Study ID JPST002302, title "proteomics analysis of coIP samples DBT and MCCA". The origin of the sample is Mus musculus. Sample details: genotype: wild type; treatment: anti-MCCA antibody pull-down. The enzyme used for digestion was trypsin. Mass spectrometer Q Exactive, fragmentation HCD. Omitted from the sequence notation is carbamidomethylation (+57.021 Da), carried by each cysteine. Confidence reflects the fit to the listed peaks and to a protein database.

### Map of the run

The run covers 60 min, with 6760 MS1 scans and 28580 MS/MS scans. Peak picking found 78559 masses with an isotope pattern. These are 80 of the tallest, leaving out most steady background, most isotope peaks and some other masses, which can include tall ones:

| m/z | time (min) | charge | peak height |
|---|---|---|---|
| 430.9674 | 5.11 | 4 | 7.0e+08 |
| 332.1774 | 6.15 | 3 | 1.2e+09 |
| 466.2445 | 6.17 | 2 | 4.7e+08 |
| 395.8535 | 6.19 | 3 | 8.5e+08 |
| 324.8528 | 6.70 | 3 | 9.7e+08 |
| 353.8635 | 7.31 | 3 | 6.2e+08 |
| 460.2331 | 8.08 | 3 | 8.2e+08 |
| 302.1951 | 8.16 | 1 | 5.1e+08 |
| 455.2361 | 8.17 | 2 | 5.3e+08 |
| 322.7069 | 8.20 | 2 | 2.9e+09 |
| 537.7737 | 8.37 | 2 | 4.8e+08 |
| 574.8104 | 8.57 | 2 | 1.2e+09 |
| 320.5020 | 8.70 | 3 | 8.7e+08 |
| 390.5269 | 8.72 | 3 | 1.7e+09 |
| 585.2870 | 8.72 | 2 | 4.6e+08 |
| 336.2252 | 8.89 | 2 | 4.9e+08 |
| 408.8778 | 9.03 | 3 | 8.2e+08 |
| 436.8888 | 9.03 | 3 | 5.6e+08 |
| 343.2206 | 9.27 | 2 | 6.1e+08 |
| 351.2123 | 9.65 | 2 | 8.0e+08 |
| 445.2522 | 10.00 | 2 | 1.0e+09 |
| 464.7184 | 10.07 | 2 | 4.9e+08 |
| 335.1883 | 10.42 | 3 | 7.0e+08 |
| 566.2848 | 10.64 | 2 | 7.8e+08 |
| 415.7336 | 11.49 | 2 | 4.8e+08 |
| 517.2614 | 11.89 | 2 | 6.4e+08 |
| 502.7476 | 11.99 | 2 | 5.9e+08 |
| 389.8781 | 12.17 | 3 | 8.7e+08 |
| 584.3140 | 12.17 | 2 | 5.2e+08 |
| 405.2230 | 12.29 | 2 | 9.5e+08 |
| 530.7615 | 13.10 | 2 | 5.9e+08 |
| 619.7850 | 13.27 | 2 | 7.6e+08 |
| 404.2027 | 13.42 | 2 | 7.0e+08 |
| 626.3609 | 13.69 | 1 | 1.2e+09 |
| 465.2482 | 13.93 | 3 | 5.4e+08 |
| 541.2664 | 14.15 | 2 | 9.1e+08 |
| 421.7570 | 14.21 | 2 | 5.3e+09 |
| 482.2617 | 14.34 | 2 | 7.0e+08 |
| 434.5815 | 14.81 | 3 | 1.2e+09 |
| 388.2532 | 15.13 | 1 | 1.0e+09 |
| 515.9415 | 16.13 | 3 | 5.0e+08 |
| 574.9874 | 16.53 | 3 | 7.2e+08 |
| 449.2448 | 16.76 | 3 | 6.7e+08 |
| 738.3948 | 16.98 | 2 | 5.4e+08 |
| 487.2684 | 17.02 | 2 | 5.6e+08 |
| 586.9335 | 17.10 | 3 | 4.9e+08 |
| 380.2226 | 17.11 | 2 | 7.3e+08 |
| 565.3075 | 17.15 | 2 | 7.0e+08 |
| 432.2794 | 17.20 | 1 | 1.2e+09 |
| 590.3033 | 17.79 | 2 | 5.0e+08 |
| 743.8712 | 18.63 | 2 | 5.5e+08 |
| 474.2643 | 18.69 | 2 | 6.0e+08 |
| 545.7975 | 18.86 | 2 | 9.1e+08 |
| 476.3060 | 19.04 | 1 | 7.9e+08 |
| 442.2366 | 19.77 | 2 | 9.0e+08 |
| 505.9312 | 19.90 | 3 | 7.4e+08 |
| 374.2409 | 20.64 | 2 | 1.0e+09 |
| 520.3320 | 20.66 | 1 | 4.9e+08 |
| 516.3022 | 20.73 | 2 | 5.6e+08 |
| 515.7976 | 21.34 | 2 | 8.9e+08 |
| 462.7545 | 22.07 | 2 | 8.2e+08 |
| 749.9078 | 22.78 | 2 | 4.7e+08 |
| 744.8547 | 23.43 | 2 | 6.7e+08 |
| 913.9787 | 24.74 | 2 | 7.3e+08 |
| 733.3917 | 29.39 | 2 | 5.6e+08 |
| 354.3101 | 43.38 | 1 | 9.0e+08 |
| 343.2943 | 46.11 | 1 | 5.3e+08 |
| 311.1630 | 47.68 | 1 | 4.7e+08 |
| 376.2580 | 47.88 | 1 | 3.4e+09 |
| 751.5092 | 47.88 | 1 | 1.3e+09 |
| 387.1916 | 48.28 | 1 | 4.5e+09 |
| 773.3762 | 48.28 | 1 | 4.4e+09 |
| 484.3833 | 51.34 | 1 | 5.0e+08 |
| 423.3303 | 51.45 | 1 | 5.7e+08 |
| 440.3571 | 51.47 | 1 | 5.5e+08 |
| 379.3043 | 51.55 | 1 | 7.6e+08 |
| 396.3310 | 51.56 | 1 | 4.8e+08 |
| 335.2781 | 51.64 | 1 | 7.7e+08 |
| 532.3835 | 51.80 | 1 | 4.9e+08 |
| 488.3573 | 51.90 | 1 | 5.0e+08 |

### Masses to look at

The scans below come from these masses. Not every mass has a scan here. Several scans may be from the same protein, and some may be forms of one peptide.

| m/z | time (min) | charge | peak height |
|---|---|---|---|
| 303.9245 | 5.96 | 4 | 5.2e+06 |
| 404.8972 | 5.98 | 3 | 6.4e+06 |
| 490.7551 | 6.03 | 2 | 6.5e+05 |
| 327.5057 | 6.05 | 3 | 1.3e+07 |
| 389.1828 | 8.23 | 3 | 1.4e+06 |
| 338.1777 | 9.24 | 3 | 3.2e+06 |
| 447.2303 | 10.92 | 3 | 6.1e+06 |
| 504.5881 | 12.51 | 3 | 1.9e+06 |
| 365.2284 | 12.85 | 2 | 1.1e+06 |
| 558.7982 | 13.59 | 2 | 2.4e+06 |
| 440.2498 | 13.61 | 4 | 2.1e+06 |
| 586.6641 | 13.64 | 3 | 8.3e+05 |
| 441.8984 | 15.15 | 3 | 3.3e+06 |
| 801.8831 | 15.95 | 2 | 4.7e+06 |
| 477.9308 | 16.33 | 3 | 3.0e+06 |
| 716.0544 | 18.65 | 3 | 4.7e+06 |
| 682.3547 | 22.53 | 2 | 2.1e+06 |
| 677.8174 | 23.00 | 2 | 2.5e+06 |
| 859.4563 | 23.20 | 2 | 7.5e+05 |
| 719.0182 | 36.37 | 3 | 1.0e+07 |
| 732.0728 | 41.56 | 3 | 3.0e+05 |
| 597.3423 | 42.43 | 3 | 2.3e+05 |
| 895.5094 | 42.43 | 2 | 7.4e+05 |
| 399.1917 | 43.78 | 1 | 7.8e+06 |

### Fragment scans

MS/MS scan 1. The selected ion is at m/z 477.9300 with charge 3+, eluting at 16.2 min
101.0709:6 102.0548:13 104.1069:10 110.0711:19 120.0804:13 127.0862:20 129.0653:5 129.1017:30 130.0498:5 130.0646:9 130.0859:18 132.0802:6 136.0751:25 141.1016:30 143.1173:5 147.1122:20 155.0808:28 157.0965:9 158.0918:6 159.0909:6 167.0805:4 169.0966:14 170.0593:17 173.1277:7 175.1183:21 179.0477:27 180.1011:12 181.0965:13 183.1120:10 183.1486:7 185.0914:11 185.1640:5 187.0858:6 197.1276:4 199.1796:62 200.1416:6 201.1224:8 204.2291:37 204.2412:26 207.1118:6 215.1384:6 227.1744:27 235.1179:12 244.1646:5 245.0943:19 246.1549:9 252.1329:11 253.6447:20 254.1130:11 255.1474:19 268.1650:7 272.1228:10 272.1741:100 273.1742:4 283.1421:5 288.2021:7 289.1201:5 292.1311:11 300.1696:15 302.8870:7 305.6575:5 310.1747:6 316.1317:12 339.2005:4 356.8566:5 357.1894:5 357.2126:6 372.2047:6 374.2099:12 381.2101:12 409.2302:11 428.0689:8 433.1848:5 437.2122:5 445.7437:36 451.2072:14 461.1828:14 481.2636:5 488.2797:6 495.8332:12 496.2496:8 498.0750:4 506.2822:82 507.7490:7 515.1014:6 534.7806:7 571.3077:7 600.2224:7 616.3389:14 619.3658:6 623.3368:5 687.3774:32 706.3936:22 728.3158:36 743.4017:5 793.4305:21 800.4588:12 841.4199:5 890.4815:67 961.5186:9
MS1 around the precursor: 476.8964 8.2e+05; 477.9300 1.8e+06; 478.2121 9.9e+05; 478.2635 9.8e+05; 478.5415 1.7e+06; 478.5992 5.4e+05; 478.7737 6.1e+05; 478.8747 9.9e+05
Candidate sequences:
* LIM(ox)PAPSSLPHPR, 99%
From: Sorbin and SH3 domain containing 1 (Sorbs1, A0A668KL65)
Marked peaks: 110.0711 [immonium H], 158.0918 [y1-NH3], 175.1183 [y1], 199.1796 [a2], 227.1744 [b2], 253.6447 [y4²⁺], 254.1130 [int(PSS-H2O)], 255.1474 [y2-NH3], 272.1228 [int(PSS)], 272.1741 [y2], 316.1317 [int(M(ox)PA)], 374.2099 [b3], 409.2302 [y3], 445.7437 [y8²⁺], 481.2636 [y9²⁺], 506.2822 [y4], 619.3658 [y5], 706.3936 [y6], 793.4305 [y7], 890.4815 [y8], 961.5186 [y9]

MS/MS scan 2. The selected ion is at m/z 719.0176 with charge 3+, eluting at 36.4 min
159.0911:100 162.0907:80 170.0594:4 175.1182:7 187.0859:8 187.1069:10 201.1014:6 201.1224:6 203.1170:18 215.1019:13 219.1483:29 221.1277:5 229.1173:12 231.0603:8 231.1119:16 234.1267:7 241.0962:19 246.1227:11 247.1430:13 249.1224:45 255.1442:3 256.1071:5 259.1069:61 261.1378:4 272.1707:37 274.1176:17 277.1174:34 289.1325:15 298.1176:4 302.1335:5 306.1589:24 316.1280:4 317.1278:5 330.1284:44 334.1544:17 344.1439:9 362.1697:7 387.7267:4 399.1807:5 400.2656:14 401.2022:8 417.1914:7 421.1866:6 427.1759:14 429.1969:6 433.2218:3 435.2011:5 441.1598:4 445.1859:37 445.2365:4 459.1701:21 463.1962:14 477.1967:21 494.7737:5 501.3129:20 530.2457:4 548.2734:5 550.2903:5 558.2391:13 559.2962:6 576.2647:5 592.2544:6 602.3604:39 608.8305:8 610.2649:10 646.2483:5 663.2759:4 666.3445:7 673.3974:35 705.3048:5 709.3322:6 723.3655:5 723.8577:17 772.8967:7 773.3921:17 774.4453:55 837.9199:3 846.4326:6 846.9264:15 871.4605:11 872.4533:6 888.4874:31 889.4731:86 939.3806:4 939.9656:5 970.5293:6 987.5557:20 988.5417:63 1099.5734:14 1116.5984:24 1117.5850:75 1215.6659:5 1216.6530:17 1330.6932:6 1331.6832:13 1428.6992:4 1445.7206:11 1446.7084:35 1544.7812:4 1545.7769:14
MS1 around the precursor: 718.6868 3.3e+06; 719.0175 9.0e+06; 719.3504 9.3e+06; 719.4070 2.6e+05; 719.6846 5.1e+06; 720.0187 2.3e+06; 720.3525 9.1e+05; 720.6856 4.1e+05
Candidate sequences:
* YNFNADTNVELSLRK(carb)GDR, 35%
From: Sorbin and SH3 domain-containing protein 2 (Sorbs2, Q3UTJ2), if the peptide is right
Marked peaks: 175.1182 [y1], 550.2903 [y9-NH3²⁺], 773.3921 [y13²⁺], 970.5293 [y8-NH3], 987.5557 [y8], 1099.5734 [y9-NH3], 1116.5984 [y9], 1215.6659 [y10], 1545.7769 [y13]

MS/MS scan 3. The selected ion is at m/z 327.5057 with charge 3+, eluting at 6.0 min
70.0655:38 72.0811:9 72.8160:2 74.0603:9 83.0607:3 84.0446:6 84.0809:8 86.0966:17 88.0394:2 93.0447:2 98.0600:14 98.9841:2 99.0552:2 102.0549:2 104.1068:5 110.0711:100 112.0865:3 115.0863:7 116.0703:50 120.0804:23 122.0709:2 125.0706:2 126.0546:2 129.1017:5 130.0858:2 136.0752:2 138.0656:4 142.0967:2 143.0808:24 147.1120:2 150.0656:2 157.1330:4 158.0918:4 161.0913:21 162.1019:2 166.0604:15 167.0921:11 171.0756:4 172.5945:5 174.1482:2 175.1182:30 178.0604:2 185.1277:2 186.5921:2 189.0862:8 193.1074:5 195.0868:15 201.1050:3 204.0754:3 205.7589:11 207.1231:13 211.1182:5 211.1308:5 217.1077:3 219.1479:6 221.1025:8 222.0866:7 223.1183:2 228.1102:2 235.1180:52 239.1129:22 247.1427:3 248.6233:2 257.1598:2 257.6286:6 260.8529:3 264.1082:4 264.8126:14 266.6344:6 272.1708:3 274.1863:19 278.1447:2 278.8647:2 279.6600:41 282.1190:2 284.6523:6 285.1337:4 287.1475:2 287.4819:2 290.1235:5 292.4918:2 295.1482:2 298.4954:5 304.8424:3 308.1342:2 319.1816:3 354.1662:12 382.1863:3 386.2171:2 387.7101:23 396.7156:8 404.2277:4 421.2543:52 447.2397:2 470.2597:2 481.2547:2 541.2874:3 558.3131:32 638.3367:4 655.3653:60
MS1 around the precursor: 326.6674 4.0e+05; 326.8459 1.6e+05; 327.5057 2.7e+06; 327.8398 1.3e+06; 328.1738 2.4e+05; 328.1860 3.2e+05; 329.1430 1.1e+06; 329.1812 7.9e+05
Candidate sequences:
* STHPHFVR, 99%
From: Myosin-7 (Myh7, Q91Z83) (or a close relative)
Marked peaks: 70.0655 [immonium P], 72.0811 [immonium V], 74.0603 [immonium T], 110.0711 [immonium H], 112.0865 [immonium R-NH3], 120.0804 [immonium F], 158.0918 [y1-NH3], 161.0913 [a2], 171.0756 [b2-H2O], 175.1182 [y1], 189.0862 [b2], 207.1231 [int(HP-CO)], 211.1182 [int(TH-CO)], 211.1308 [y3²⁺], 219.1479 [int(FV-CO)], 221.1025 [int(TH-H2O)], 235.1180 [int(HP)], 239.1129 [int(TH)], 247.1427 [int(FV)], 257.1598 [y2-NH3], 264.8126 [y6³⁺], 274.1863 [y2], 279.6600 [y4²⁺], 285.1337 [int(HF)], 298.4954 [y7³⁺], 308.1342 [b3-H2O], 354.1662 [b6²⁺], 382.1863 [int(PHF)], 396.7156 [y6²⁺], 404.2277 [y3-NH3], 421.2543 [y3], 447.2397 [y7²⁺], 481.2547 [int(PHFV)], 541.2874 [y4-NH3], 558.3131 [y4], 638.3367 [y5-NH3], 655.3653 [y5]

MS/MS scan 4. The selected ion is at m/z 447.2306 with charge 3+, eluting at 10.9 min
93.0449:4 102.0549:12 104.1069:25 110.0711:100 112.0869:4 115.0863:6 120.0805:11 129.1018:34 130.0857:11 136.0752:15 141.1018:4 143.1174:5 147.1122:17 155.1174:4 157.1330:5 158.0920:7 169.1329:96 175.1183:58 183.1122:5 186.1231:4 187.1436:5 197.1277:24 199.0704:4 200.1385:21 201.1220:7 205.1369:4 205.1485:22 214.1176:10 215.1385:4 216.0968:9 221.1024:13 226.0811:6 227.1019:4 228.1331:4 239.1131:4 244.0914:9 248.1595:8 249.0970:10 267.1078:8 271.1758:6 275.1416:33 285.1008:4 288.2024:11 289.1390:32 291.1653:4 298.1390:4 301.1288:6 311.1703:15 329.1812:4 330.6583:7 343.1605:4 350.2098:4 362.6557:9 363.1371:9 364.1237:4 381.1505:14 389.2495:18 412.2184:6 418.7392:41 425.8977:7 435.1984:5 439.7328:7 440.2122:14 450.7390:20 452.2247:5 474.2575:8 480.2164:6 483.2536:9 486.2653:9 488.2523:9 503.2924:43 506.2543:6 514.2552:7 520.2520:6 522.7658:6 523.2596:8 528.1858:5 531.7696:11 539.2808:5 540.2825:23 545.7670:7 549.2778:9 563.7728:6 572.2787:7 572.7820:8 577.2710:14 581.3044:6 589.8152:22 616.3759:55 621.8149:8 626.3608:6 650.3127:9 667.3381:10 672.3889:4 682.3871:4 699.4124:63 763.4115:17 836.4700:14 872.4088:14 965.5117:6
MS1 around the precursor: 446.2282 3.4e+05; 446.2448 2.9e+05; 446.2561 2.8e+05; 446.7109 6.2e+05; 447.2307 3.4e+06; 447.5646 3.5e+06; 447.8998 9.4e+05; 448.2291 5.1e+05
Candidate sequences:
* PVNEHM(ox)LNTIR, 99%
From: ATP-dependent RNA helicase A (Dhx9, O70133)
Marked peaks: 102.0549 [immonium E], 110.0711 [immonium H], 112.0869 [immonium R-NH3], 158.0920 [y1-NH3], 169.1329 [a2], 175.1183 [y1], 186.1231 [y3-H2O²⁺], 187.1436 [int(TI-CO)], 197.1277 [b2], 200.1385 [int(LN-CO)], 214.1176 [int(VN)], 215.1385 [int(TI)], 216.0968 [int(NT)], 226.0811 [int(NE-H2O)], 228.1331 [int(LN)], 239.1131 [int(EH-CO)], 244.0914 [int(NE)], 249.0970 [int(EH-H2O)], 267.1078 [int(EH)], 271.1758 [y2-NH3], 285.1008 [int(HM(ox))], 288.2024 [y2], 289.1390 [b5²⁺], 311.1703 [b3], 329.1812 [int(LNT)], 343.1605 [int(VNE)], 362.6557 [b6²⁺], 363.1371 [int(NEH-H2O)], 381.1505 [int(NEH)], 389.2495 [y3], 412.2184 [a4], 418.7392 [y7-CH4SO²⁺], 425.8977 [p-CH4SO³⁺], 440.2122 [b4], 450.7390 [y7²⁺], 480.2164 [int(VNEH)], 486.2653 [y4-NH3], 503.2924 [y4], 506.2543 [y8-H2O²⁺], 528.1858 [int(NEHM(ox))], 540.2825 [y9-CH4SO²⁺], 549.2778 [a5], 563.7728 [y9-NH3²⁺], 572.2787 [y9²⁺], 572.7820 [y9²⁺ M+1], 577.2710 [b5], 589.8152 [y10-CH4SO²⁺], 616.3759 [y5], 621.8149 [y10²⁺], 699.4124 [y6-CH4SO], 763.4115 [y6], 836.4700 [y7-CH4SO], 965.5117 [y8-CH4SO]

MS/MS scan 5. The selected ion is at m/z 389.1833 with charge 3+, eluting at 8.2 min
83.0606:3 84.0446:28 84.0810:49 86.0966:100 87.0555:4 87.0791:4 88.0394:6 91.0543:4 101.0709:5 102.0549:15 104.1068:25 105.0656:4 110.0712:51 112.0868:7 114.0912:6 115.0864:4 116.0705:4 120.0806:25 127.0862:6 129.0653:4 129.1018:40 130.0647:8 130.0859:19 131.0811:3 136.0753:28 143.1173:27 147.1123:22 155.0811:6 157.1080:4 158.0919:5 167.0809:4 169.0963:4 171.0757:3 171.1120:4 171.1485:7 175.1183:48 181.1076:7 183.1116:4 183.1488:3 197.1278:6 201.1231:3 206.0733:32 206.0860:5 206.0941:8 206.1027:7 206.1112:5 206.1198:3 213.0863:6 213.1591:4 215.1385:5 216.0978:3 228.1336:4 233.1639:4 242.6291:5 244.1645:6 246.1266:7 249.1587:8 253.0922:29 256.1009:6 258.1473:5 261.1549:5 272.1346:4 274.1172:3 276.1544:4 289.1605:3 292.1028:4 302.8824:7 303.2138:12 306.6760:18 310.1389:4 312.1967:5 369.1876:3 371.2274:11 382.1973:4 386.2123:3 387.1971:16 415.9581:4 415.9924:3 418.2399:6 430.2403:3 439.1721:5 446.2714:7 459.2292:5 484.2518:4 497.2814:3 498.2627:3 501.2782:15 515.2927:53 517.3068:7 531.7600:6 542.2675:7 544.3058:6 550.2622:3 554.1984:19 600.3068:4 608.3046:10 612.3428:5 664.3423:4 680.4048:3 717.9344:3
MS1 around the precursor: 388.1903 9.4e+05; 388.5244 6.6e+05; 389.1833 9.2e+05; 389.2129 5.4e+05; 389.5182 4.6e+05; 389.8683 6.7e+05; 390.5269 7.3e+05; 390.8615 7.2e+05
Candidate sequences:
* HDWDPPDRK, 99%
From: Sorbin and SH3 domain-containing protein 2 (Sorbs2, Q3UTJ2)
Marked peaks: 84.0810 [immonium K-NH3], 88.0394 [immonium D], 110.0712 [immonium H], 112.0868 [immonium R-NH3], 129.1018 [y1-H2O], 130.0859 [y1-NH3], 147.1123 [y1], 253.0922 [b2], 258.1473 [y4²⁺], 303.2138 [y2], 306.6760 [y5²⁺], 310.1389 [int(DPP)], 369.1876 [int(PDR)], 418.2399 [y3], 439.1721 [b3], 497.2814 [y4-H2O], 498.2627 [y4-NH3], 515.2927 [y4], 554.1984 [b4], 612.3428 [y5]

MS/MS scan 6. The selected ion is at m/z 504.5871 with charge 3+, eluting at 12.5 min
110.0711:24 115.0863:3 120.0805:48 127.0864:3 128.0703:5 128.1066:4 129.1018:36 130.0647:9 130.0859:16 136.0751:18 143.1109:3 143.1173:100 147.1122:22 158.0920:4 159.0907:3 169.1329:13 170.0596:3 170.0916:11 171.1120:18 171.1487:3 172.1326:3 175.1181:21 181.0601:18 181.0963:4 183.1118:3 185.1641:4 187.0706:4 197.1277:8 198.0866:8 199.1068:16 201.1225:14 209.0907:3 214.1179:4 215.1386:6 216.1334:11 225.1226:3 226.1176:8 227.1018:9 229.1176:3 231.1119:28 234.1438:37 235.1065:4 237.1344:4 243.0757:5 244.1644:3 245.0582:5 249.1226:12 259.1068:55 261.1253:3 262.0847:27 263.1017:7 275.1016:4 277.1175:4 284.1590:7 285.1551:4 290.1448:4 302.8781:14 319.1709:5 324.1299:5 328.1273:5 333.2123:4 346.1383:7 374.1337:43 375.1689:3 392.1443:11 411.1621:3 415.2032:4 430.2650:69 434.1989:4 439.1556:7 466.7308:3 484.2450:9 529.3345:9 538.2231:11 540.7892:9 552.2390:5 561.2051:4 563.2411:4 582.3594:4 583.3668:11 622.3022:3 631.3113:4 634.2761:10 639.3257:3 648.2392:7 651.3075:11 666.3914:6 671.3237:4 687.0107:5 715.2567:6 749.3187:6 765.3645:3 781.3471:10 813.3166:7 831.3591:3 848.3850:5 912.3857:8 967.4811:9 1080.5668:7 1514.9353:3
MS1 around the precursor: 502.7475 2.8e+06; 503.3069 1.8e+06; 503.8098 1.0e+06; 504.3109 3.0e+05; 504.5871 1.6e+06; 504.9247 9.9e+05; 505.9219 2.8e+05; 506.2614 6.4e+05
Candidate sequences:
* AVNM(ox)LDADHVPVSK, 99%
From: Plakophilin-2 (Pkp2, Q9CQ73)
Marked peaks: 110.0711 [immonium H], 129.1018 [y1-H2O], 130.0859 [y1-NH3], 143.1173 [a2], 147.1122 [y1], 171.1120 [b2], 216.1334 [y2-H2O], 234.1438 [y2], 284.1590 [int(PVS)], 285.1551 [b3], 324.1299 [int(ADH)], 333.2123 [y3], 375.1689 [int(NM(ox)L)], 430.2650 [y4], 439.1556 [int(DADH)], 484.2450 [y9²⁺], 529.3345 [y5], 540.7892 [y10²⁺], 639.3257 [y12-CH4SO²⁺], 666.3914 [y6], 671.3237 [y12²⁺], 967.4811 [y9], 1080.5668 [y10]

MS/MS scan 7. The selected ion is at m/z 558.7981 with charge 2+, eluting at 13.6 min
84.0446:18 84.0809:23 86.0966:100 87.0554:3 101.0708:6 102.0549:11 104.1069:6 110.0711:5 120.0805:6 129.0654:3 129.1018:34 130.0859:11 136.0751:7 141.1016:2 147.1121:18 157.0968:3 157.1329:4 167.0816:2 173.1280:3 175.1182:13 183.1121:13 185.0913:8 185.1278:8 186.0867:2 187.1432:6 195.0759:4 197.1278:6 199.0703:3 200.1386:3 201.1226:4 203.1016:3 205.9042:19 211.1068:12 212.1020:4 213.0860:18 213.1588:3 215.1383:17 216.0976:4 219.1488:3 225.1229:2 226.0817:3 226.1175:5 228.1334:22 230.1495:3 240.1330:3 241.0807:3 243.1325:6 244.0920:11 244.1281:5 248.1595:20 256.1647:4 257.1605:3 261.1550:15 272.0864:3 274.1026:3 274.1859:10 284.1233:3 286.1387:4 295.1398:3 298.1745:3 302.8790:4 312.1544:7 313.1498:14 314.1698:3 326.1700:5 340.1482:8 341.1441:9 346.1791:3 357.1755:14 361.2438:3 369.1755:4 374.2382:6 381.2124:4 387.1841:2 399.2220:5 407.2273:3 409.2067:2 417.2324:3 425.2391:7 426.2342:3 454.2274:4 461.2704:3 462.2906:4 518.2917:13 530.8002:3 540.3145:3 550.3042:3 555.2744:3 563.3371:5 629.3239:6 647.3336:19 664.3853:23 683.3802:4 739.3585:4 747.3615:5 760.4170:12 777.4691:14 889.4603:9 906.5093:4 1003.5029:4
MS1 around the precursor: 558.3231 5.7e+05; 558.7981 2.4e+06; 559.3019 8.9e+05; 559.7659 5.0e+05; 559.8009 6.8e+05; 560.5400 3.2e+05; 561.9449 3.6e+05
Candidate sequences:
* LNEIEGSLNK, 99%
From: Laminin subunit gamma-1 (Lamc1, P02468)
Marked peaks: 84.0446 [immonium E-H2O], 84.0809 [immonium K-NH3], 86.0966 [immonium L/I], 87.0554 [immonium N], 102.0549 [immonium E], 129.1018 [y1-H2O], 130.0859 [y1-NH3], 147.1121 [y1], 200.1386 [a2], 211.1068 [b2-NH3], 228.1334 [b2], 244.1281 [y2-NH3], 261.1550 [y2], 274.1026 [int(EGS)], 340.1482 [b3-NH3], 357.1755 [b3], 374.2382 [y3], 387.1841 [int(IEGS)], 461.2704 [y4], 518.2917 [y5], 629.3239 [y6-H2O], 647.3336 [y6], 760.4170 [y7], 889.4603 [y8], 1003.5029 [y9]

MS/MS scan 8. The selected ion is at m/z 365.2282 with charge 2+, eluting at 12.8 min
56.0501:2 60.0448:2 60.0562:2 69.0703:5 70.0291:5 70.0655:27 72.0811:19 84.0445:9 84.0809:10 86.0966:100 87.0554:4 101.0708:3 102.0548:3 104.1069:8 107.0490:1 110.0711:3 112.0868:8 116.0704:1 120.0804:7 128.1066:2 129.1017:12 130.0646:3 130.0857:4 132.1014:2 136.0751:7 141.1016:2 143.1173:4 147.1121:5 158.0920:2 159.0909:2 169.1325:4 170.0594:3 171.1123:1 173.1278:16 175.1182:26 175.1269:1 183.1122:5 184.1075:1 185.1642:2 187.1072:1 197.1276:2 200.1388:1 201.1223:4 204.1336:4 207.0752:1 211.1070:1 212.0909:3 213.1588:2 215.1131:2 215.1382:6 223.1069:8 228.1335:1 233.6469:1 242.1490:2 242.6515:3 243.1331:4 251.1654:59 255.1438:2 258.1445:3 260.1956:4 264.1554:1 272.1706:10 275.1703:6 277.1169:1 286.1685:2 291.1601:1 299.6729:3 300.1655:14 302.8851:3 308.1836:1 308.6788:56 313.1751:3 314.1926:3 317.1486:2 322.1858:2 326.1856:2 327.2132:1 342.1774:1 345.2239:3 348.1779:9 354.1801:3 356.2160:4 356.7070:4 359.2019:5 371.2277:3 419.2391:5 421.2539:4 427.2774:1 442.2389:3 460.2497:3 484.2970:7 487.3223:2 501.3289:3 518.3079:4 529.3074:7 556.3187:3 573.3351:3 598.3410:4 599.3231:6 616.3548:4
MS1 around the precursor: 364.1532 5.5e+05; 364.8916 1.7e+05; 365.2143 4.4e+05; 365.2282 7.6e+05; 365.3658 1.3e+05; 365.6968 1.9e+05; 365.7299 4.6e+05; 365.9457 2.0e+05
Candidate sequences:
* LELVAGK, 98%
From: CDGSH iron-sulfur domain-containing protein 3, mitochondrial (Cisd3, B1AR13)
Marked peaks: 72.0811 [immonium V], 84.0445 [immonium E-H2O], 84.0809 [immonium K-NH3], 86.0966 [immonium L/I], 102.0548 [immonium E], 129.1017 [y1-H2O], 130.0857 [y1-NH3], 147.1121 [y1], 187.1072 [y2-NH3], 204.1336 [y2], 215.1382 [a2], 228.1335 [int(VAG)], 243.1331 [b2], 258.1445 [y3-NH3], 275.1703 [y3], 356.2160 [b3], 487.3223 [y5]

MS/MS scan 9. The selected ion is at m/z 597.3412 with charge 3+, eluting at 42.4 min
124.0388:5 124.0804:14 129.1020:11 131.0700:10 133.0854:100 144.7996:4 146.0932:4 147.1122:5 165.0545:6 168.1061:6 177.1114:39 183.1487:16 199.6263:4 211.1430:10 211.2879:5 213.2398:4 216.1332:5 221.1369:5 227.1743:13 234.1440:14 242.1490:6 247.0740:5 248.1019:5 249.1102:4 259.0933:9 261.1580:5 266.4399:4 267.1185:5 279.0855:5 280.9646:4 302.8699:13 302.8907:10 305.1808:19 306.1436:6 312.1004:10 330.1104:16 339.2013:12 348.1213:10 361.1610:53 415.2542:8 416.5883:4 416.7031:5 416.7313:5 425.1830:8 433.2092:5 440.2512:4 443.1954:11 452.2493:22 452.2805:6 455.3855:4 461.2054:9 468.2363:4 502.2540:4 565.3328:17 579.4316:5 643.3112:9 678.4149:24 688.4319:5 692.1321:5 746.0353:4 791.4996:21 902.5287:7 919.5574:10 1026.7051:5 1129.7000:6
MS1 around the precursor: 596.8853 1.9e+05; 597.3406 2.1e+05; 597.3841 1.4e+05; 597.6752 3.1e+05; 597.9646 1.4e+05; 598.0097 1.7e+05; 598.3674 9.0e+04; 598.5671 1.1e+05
Candidate sequences:
* (ac)-GM(ox)TLVTPLQLLLFASK, 85%
From: ATP-dependent RNA helicase A (Dhx9, O70133)
Marked peaks: 129.1020 [y1-H2O], 147.1122 [y1], 216.1332 [y2-H2O], 234.1440 [y2], 247.0740 [b2], 305.1808 [y3], 306.1436 [int(FAS)], 330.1104 [b3-H2O], 339.2013 [int(PLQ)], 348.1213 [b3], 415.2542 [int(TLVT)], 433.2092 [a4], 440.2512 [int(TPLQ)], 443.1954 [b4-H2O], 452.2493 [y4], 461.2054 [b4], 565.3328 [y5], 643.3112 [b6-H2O], 678.4149 [y6], 791.4996 [y7], 902.5287 [y8-NH3], 919.5574 [y8], 1129.7000 [y10]

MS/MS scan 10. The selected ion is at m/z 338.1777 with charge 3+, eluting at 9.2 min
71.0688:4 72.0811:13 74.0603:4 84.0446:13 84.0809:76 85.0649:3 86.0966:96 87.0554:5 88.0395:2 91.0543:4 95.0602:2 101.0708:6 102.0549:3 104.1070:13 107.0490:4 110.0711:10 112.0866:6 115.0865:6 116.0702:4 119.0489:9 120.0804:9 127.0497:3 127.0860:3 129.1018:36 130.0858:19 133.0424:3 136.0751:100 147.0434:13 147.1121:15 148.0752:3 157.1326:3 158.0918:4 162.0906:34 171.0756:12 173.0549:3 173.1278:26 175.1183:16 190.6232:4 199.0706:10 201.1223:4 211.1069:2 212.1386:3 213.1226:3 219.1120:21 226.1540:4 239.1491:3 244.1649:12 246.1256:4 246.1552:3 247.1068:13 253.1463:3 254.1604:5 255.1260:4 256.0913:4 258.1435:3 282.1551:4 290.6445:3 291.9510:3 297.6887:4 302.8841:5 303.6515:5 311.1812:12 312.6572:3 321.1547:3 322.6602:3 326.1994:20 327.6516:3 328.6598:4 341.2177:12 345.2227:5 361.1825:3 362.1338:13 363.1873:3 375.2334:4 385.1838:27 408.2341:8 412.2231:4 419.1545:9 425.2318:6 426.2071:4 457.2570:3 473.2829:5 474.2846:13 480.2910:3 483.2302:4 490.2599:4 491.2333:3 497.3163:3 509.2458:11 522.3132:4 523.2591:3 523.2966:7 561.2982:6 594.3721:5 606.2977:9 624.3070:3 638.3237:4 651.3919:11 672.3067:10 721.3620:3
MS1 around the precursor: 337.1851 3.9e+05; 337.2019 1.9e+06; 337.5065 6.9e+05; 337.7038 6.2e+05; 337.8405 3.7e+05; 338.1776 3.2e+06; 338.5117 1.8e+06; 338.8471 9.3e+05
Candidate sequences:
* (+26)-YGDGPRPPK, 90%
From: ATP-dependent RNA helicase A (Dhx9, O70133)
Marked peaks: 74.0603 [y1²⁺], 84.0809 [immonium K-NH3], 88.0395 [immonium D], 112.0866 [immonium R-NH3], 129.1018 [y1-H2O], 130.0858 [y1-NH3], 136.0751 [immonium Y], 147.1121 [y1], 162.0906 [a1], 219.1120 [a2], 226.1540 [y2-H2O], 244.1649 [y2], 247.1068 [b2], 297.6887 [y5²⁺], 311.1812 [int(GPR)], 326.1994 [y6²⁺], 327.6516 [b6-H2O²⁺], 341.2177 [y3], 362.1338 [b3], 385.1838 [b7²⁺], 408.2341 [int(GPRP)], 412.2231 [y8²⁺], 419.1545 [b4], 426.2071 [int(DGPR)], 480.2910 [y4-NH3], 497.3163 [y4], 594.3721 [y5], 651.3919 [y6], 672.3067 [b6]

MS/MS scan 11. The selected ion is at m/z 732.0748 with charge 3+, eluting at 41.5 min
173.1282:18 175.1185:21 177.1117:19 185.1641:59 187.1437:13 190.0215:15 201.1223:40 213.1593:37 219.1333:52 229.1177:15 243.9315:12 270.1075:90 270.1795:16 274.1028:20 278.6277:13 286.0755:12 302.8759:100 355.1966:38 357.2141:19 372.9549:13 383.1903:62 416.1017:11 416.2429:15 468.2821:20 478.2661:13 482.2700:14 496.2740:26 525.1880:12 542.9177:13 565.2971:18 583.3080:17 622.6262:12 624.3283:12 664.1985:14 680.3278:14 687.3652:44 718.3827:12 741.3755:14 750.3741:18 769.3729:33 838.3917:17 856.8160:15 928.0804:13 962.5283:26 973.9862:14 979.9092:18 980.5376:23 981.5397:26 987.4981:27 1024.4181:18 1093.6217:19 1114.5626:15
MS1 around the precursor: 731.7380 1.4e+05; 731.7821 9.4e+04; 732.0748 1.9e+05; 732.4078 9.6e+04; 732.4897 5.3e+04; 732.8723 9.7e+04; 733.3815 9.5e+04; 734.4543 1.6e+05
Candidate sequences:
* VIGSPTPLNTLLPGDLLSGESI selected as M+1, 90%
From: Trinucleotide repeat-containing gene 6C protein (Tnrc6c, Q3UHC0)
Marked peaks: 185.1641 [a2], 201.1223 [y2-H2O], 213.1593 [b2], 219.1333 [y2], 270.1075 [int(PGD)], 270.1795 [b3], 274.1028 [int(SGE)], 355.1966 [int(IGSP)], 357.2141 [b4], 383.1903 [int(SPTP)], 496.2740 [int(PGDLL)], 583.3080 [int(PGDLLS)], 962.5283 [b10-H2O], 980.5376 [b10], 981.5397 [b10 M+1], 987.4981 [y10], 1093.6217 [b11]

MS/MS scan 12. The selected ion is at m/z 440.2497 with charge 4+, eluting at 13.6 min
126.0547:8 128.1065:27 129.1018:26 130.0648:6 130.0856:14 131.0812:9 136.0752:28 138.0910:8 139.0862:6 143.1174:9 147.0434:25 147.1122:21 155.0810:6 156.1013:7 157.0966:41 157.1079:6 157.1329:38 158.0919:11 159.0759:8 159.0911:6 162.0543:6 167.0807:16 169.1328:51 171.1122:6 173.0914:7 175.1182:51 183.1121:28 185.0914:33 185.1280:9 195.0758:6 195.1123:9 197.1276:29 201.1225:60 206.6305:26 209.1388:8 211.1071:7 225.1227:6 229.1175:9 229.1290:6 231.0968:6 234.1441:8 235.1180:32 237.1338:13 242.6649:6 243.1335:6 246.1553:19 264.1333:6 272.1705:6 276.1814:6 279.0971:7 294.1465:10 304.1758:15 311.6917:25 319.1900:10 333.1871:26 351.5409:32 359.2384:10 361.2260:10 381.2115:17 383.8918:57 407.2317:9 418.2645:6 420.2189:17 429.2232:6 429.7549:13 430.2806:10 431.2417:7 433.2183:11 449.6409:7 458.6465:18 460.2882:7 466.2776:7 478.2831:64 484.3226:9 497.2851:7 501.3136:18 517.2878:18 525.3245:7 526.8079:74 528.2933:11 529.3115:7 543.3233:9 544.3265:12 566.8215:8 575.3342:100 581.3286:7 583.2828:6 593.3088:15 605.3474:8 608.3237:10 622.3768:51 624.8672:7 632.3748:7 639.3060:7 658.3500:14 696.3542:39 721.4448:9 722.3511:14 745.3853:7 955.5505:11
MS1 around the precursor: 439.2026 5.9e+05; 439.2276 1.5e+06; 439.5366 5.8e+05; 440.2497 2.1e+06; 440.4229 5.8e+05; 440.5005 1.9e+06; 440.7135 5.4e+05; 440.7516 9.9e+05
Candidate sequences:
* EVPSPVPPPHVPPRPR, 99%
From: Sorbin and SH3 domain-containing protein 2 (Sorbs2, Q3UTJ2)
Marked peaks: 157.1079 [y1-H2O], 158.0919 [y1-NH3], 175.1182 [y1], 201.1225 [a2], 211.1071 [b2-H2O], 229.1175 [b2], 272.1705 [y2], 311.6917 [y5²⁺], 319.1900 [y8³⁺], 351.5409 [y9³⁺], 361.2260 [y6²⁺], 381.2115 [int(VPSP)], 383.8918 [y10³⁺], 429.2232 [int(PPPH)], 429.7549 [y7²⁺], 431.2417 [int(PPHV)], 478.2831 [y8²⁺], 525.3245 [y4], 526.8079 [y9²⁺], 528.2933 [int(PPPHV)], 566.8215 [y10-NH3²⁺], 575.3342 [y10²⁺], 605.3474 [y5-NH3], 608.3237 [b12-H2O²⁺], 622.3768 [y5], 624.8672 [y11²⁺], 721.4448 [y6], 955.5505 [y8]

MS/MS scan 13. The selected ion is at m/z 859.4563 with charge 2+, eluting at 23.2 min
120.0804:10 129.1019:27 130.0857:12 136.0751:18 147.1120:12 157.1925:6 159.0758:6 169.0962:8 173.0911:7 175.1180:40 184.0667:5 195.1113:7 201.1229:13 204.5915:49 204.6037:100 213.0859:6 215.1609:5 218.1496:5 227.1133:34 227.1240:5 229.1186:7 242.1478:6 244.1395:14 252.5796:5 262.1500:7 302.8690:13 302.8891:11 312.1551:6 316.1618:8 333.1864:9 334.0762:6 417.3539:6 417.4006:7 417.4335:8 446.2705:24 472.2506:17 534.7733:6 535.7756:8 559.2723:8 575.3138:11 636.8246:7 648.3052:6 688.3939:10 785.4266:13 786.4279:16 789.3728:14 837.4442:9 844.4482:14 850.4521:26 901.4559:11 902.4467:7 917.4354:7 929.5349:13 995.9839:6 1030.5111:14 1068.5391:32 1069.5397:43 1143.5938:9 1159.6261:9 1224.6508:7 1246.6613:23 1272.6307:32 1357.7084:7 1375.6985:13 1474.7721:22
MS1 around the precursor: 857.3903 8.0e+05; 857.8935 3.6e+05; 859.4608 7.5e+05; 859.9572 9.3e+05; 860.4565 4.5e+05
Candidate sequences:
* SRVESTEQLIEIASR, 99%
From: Laminin subunit gamma-1 (Lamc1, P02468)
Marked peaks: 159.0758 [int(AS)], 175.1180 [y1], 201.1229 [int(VE-CO)], 227.1133 [b2-NH3], 229.1186 [int(VE)], 242.1478 [int(QL)], 244.1395 [b2], 262.1500 [y2], 316.1618 [y3-NH3], 333.1864 [y3], 446.2705 [y4], 472.2506 [b4], 559.2723 [b5], 575.3138 [y5], 636.8246 [b11²⁺], 688.3939 [y6], 789.3728 [b7], 850.4521 [p-H2O²⁺], 917.4354 [b8], 929.5349 [y8], 1030.5111 [b9], 1143.5938 [b10], 1159.6261 [y10], 1246.6613 [y11], 1272.6307 [b11], 1357.7084 [y12-H2O], 1375.6985 [y12], 1474.7721 [y13]

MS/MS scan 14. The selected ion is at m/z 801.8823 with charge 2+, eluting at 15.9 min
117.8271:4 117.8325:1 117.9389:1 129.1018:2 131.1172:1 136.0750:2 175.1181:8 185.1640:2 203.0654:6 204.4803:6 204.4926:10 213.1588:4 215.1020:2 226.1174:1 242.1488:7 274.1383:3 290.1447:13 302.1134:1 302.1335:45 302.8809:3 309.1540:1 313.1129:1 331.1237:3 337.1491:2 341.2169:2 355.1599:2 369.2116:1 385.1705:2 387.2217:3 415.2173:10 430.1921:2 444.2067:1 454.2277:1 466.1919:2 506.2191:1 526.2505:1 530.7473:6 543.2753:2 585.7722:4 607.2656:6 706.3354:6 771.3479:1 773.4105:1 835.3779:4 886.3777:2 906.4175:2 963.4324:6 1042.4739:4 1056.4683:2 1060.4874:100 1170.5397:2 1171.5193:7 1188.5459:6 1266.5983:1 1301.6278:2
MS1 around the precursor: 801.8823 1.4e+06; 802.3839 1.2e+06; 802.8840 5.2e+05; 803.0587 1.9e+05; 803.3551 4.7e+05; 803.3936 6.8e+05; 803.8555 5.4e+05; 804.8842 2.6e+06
Candidate sequences:
* SDVLQPGAEVTTDDR, 99%
From: SEC24 homolog C, COPII coat complex component (Sec24c, G3X972)
Marked peaks: 175.1181 [y1], 185.1640 [int(VL-CO)], 203.0654 [b2], 213.1588 [int(VL)], 215.1020 [int(DV)], 226.1174 [int(QP)], 242.1488 [int(LQ)], 274.1383 [a3], 290.1447 [y2], 302.1335 [b3], 341.2169 [int(VLQ)], 355.1599 [int(PGAE)], 387.2217 [a4], 415.2173 [b4], 454.2277 [int(PGAEV)], 506.2191 [y4], 526.2505 [b5-NH3], 530.7473 [y10²⁺], 543.2753 [b5], 585.7722 [y11-H2O²⁺], 607.2656 [y5], 706.3354 [y6], 835.3779 [y7], 906.4175 [y8], 963.4324 [y9], 1042.4739 [y10-H2O], 1060.4874 [y10], 1170.5397 [y11-H2O], 1171.5193 [y11-NH3], 1188.5459 [y11], 1301.6278 [y12]

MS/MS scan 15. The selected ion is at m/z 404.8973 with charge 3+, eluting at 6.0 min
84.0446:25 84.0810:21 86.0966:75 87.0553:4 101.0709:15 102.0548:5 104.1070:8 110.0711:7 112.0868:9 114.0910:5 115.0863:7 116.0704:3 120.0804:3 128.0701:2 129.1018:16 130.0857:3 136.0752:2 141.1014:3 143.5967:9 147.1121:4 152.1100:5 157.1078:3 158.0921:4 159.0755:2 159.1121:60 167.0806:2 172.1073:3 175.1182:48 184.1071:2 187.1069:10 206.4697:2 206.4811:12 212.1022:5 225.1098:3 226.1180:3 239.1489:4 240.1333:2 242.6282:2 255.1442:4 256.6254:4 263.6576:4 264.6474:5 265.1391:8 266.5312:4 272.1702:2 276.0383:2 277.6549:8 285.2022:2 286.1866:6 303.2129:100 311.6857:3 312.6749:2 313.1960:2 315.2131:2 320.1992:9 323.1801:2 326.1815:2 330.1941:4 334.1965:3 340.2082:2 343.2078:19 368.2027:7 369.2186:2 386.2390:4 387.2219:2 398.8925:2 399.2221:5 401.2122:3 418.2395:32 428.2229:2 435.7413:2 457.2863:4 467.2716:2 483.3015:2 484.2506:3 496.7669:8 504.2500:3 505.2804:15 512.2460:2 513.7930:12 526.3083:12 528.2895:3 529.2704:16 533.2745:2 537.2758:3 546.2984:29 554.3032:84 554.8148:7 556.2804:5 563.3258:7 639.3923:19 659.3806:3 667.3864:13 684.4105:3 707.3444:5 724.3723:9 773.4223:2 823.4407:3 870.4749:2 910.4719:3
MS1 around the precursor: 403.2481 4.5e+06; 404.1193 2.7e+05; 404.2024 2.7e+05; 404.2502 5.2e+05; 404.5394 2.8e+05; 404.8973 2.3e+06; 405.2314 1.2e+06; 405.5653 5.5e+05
Candidate sequences:
* SVRPNLQDKR, 99%
From: Sorbin and SH3 domain-containing protein 2 (Sorbs2, Q3UTJ2)
Marked peaks: 84.0446 [immonium Q-NH3], 84.0810 [immonium K-NH3], 86.0966 [immonium L/I], 87.0553 [immonium N], 101.0709 [immonium Q], 112.0868 [immonium R-NH3], 143.5967 [y2-NH3²⁺], 152.1100 [y2²⁺], 157.1078 [y1-H2O], 158.0921 [y1-NH3], 159.1121 [a2], 172.1073 [b3²⁺], 175.1182 [y1], 184.1071 [int(PN-CO)], 187.1069 [b2], 212.1022 [int(PN)], 264.6474 [y4-H2O²⁺], 265.1391 [y4-NH3²⁺], 277.6549 [b5²⁺], 285.2022 [y2-H2O], 286.1866 [y2-NH3], 303.2129 [y2], 315.2131 [a3], 326.1815 [b3-NH3], 330.1941 [y5²⁺], 334.1965 [b6²⁺], 343.2078 [b3], 368.2027 [int(RPN)], 398.8925 [p-H2O³⁺], 399.2221 [p-NH3³⁺], 401.2122 [y3-NH3], 418.2395 [y3], 435.7413 [y7²⁺], 467.2716 [int(VRPN)], 505.2804 [y8-NH3²⁺], 513.7930 [y8²⁺], 526.3083 [a5], 528.2895 [y4-H2O], 529.2704 [y4-NH3], 537.2758 [b5-NH3], 546.2984 [y4], 554.3032 [b5], 554.8148 [y9-NH3²⁺], 563.3258 [y9²⁺], 639.3923 [a6], 659.3806 [y5], 667.3864 [b6], 773.4223 [y6], 870.4749 [y7], 910.4719 [b8]

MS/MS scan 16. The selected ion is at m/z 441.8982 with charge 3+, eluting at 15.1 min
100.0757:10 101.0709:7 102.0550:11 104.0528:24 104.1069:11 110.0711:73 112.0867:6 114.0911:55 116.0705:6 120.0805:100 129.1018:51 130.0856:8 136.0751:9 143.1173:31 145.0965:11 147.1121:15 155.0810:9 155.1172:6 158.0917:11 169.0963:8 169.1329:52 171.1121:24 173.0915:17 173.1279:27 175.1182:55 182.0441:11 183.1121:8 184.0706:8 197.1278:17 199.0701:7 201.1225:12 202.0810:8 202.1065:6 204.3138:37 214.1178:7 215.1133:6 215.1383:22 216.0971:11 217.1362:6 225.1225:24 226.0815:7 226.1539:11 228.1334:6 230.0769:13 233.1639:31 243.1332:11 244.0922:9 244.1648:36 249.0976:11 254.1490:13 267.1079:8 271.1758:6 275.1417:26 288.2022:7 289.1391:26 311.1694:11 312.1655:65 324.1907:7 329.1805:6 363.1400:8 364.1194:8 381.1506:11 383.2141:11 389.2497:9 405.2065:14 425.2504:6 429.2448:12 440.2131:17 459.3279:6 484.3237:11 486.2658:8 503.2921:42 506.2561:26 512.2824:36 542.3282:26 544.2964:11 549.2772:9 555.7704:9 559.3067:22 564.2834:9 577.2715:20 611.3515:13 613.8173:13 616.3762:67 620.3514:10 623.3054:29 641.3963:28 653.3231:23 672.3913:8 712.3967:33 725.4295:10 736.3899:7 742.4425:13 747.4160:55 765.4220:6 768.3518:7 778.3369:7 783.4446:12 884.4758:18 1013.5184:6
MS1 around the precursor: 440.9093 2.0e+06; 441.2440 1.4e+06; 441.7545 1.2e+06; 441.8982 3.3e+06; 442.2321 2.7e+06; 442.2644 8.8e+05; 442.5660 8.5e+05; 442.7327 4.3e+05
Against scan 4, the neutral mass is about 16.00 Da lighter. Recurring here: that scan's b4, b5, b5²⁺, y1, y2, y3, y4 and y5. Moved by the same mass, divided by the ion's charge: scan 4's y6 to 747.4160, y9²⁺ to 564.2834, y10²⁺ to 613.8173.
Candidate sequences:
* PVNEHMLNTIR, 99%
From: ATP-dependent RNA helicase A (Dhx9, O70133)
Marked peaks: 102.0550 [immonium E], 104.0528 [immonium M], 110.0711 [immonium H], 112.0867 [immonium R-NH3], 158.0917 [y1-NH3], 169.1329 [a2], 175.1182 [y1], 197.1278 [b2], 271.1758 [y2-NH3], 288.2022 [y2], 289.1391 [b5²⁺], 311.1694 [b3], 329.1805 [int(LNT)], 363.1400 [int(NEH-H2O)], 381.1506 [int(NEH)], 389.2497 [y3], 440.2131 [b4], 486.2658 [y4-NH3], 503.2921 [y4], 549.2772 [a5], 555.7704 [y9-NH3²⁺], 564.2834 [y9²⁺], 577.2715 [b5], 613.8173 [y10²⁺], 616.3762 [y5], 747.4160 [y6], 884.4758 [y7], 1013.5184 [y8]

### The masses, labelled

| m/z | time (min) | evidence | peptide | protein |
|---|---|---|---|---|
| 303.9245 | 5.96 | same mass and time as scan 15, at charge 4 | SVRPNLQDKR | Sorbs2 |
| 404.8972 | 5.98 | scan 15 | SVRPNLQDKR | Sorbs2 |
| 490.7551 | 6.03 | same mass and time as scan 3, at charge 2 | STHPHFVR | Myh7 (or a close relative) |
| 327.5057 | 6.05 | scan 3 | STHPHFVR | Myh7 (or a close relative) |
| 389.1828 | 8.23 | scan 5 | HDWDPPDRK | Sorbs2 |
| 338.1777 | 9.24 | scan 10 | (+26)-YGDGPRPPK | Dhx9 |
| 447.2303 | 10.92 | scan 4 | PVNEHM(ox)LNTIR | Dhx9 |
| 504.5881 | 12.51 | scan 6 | AVNM(ox)LDADHVPVSK | Pkp2 |
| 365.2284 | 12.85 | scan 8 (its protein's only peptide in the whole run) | LELVAGK | Cisd3 (rests on one peptide) |
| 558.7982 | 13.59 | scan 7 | LNEIEGSLNK | Lamc1 |
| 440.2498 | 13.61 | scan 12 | EVPSPVPPPHVPPRPR | Sorbs2 |
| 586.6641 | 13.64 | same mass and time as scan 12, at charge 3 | EVPSPVPPPHVPPRPR | Sorbs2 |
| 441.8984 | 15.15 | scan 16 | PVNEHMLNTIR | Dhx9 |
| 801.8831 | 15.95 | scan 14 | SDVLQPGAEVTTDDR | Sec24c |
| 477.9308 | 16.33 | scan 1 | LIM(ox)PAPSSLPHPR | Sorbs1 |
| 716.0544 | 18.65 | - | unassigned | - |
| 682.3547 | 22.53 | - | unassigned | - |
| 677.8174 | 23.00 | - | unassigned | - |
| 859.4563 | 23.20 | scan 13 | SRVESTEQLIEIASR | Lamc1 |
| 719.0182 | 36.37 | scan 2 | YNFNADTNVELSLRK(carb)GDR (only a guess) | Sorbs2, if the peptide is right |
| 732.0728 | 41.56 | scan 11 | VIGSPTPLNTLLPGDLLSGESI selected as M+1 | Tnrc6c |
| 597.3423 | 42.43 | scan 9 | (ac)-GM(ox)TLVTPLQLLLFASK | Dhx9 |
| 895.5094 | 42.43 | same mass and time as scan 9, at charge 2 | (ac)-GM(ox)TLVTPLQLLLFASK | Dhx9 |
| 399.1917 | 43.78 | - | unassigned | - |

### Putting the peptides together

- Scans 4, 9, 10 and 16: 3 peptides of ATP-dependent RNA helicase A (Dhx9, O70133). These scans cover residues 1060-1075, 1127-1137 and 1156-1164 of its 1380 residues.
- Scans 5, 12 and 15: 3 peptides of Sorbin and SH3 domain-containing protein 2 (Sorbs2, Q3UTJ2). These scans cover residues 72-81, 248-263 and 271-279 of its 1180 residues. Scan 2 may belong here too.
- Scans 7 and 13: 2 peptides of Laminin subunit gamma-1 (Lamc1, P02468). These scans cover residues 1134-1148 and 1533-1542 of its 1607 residues.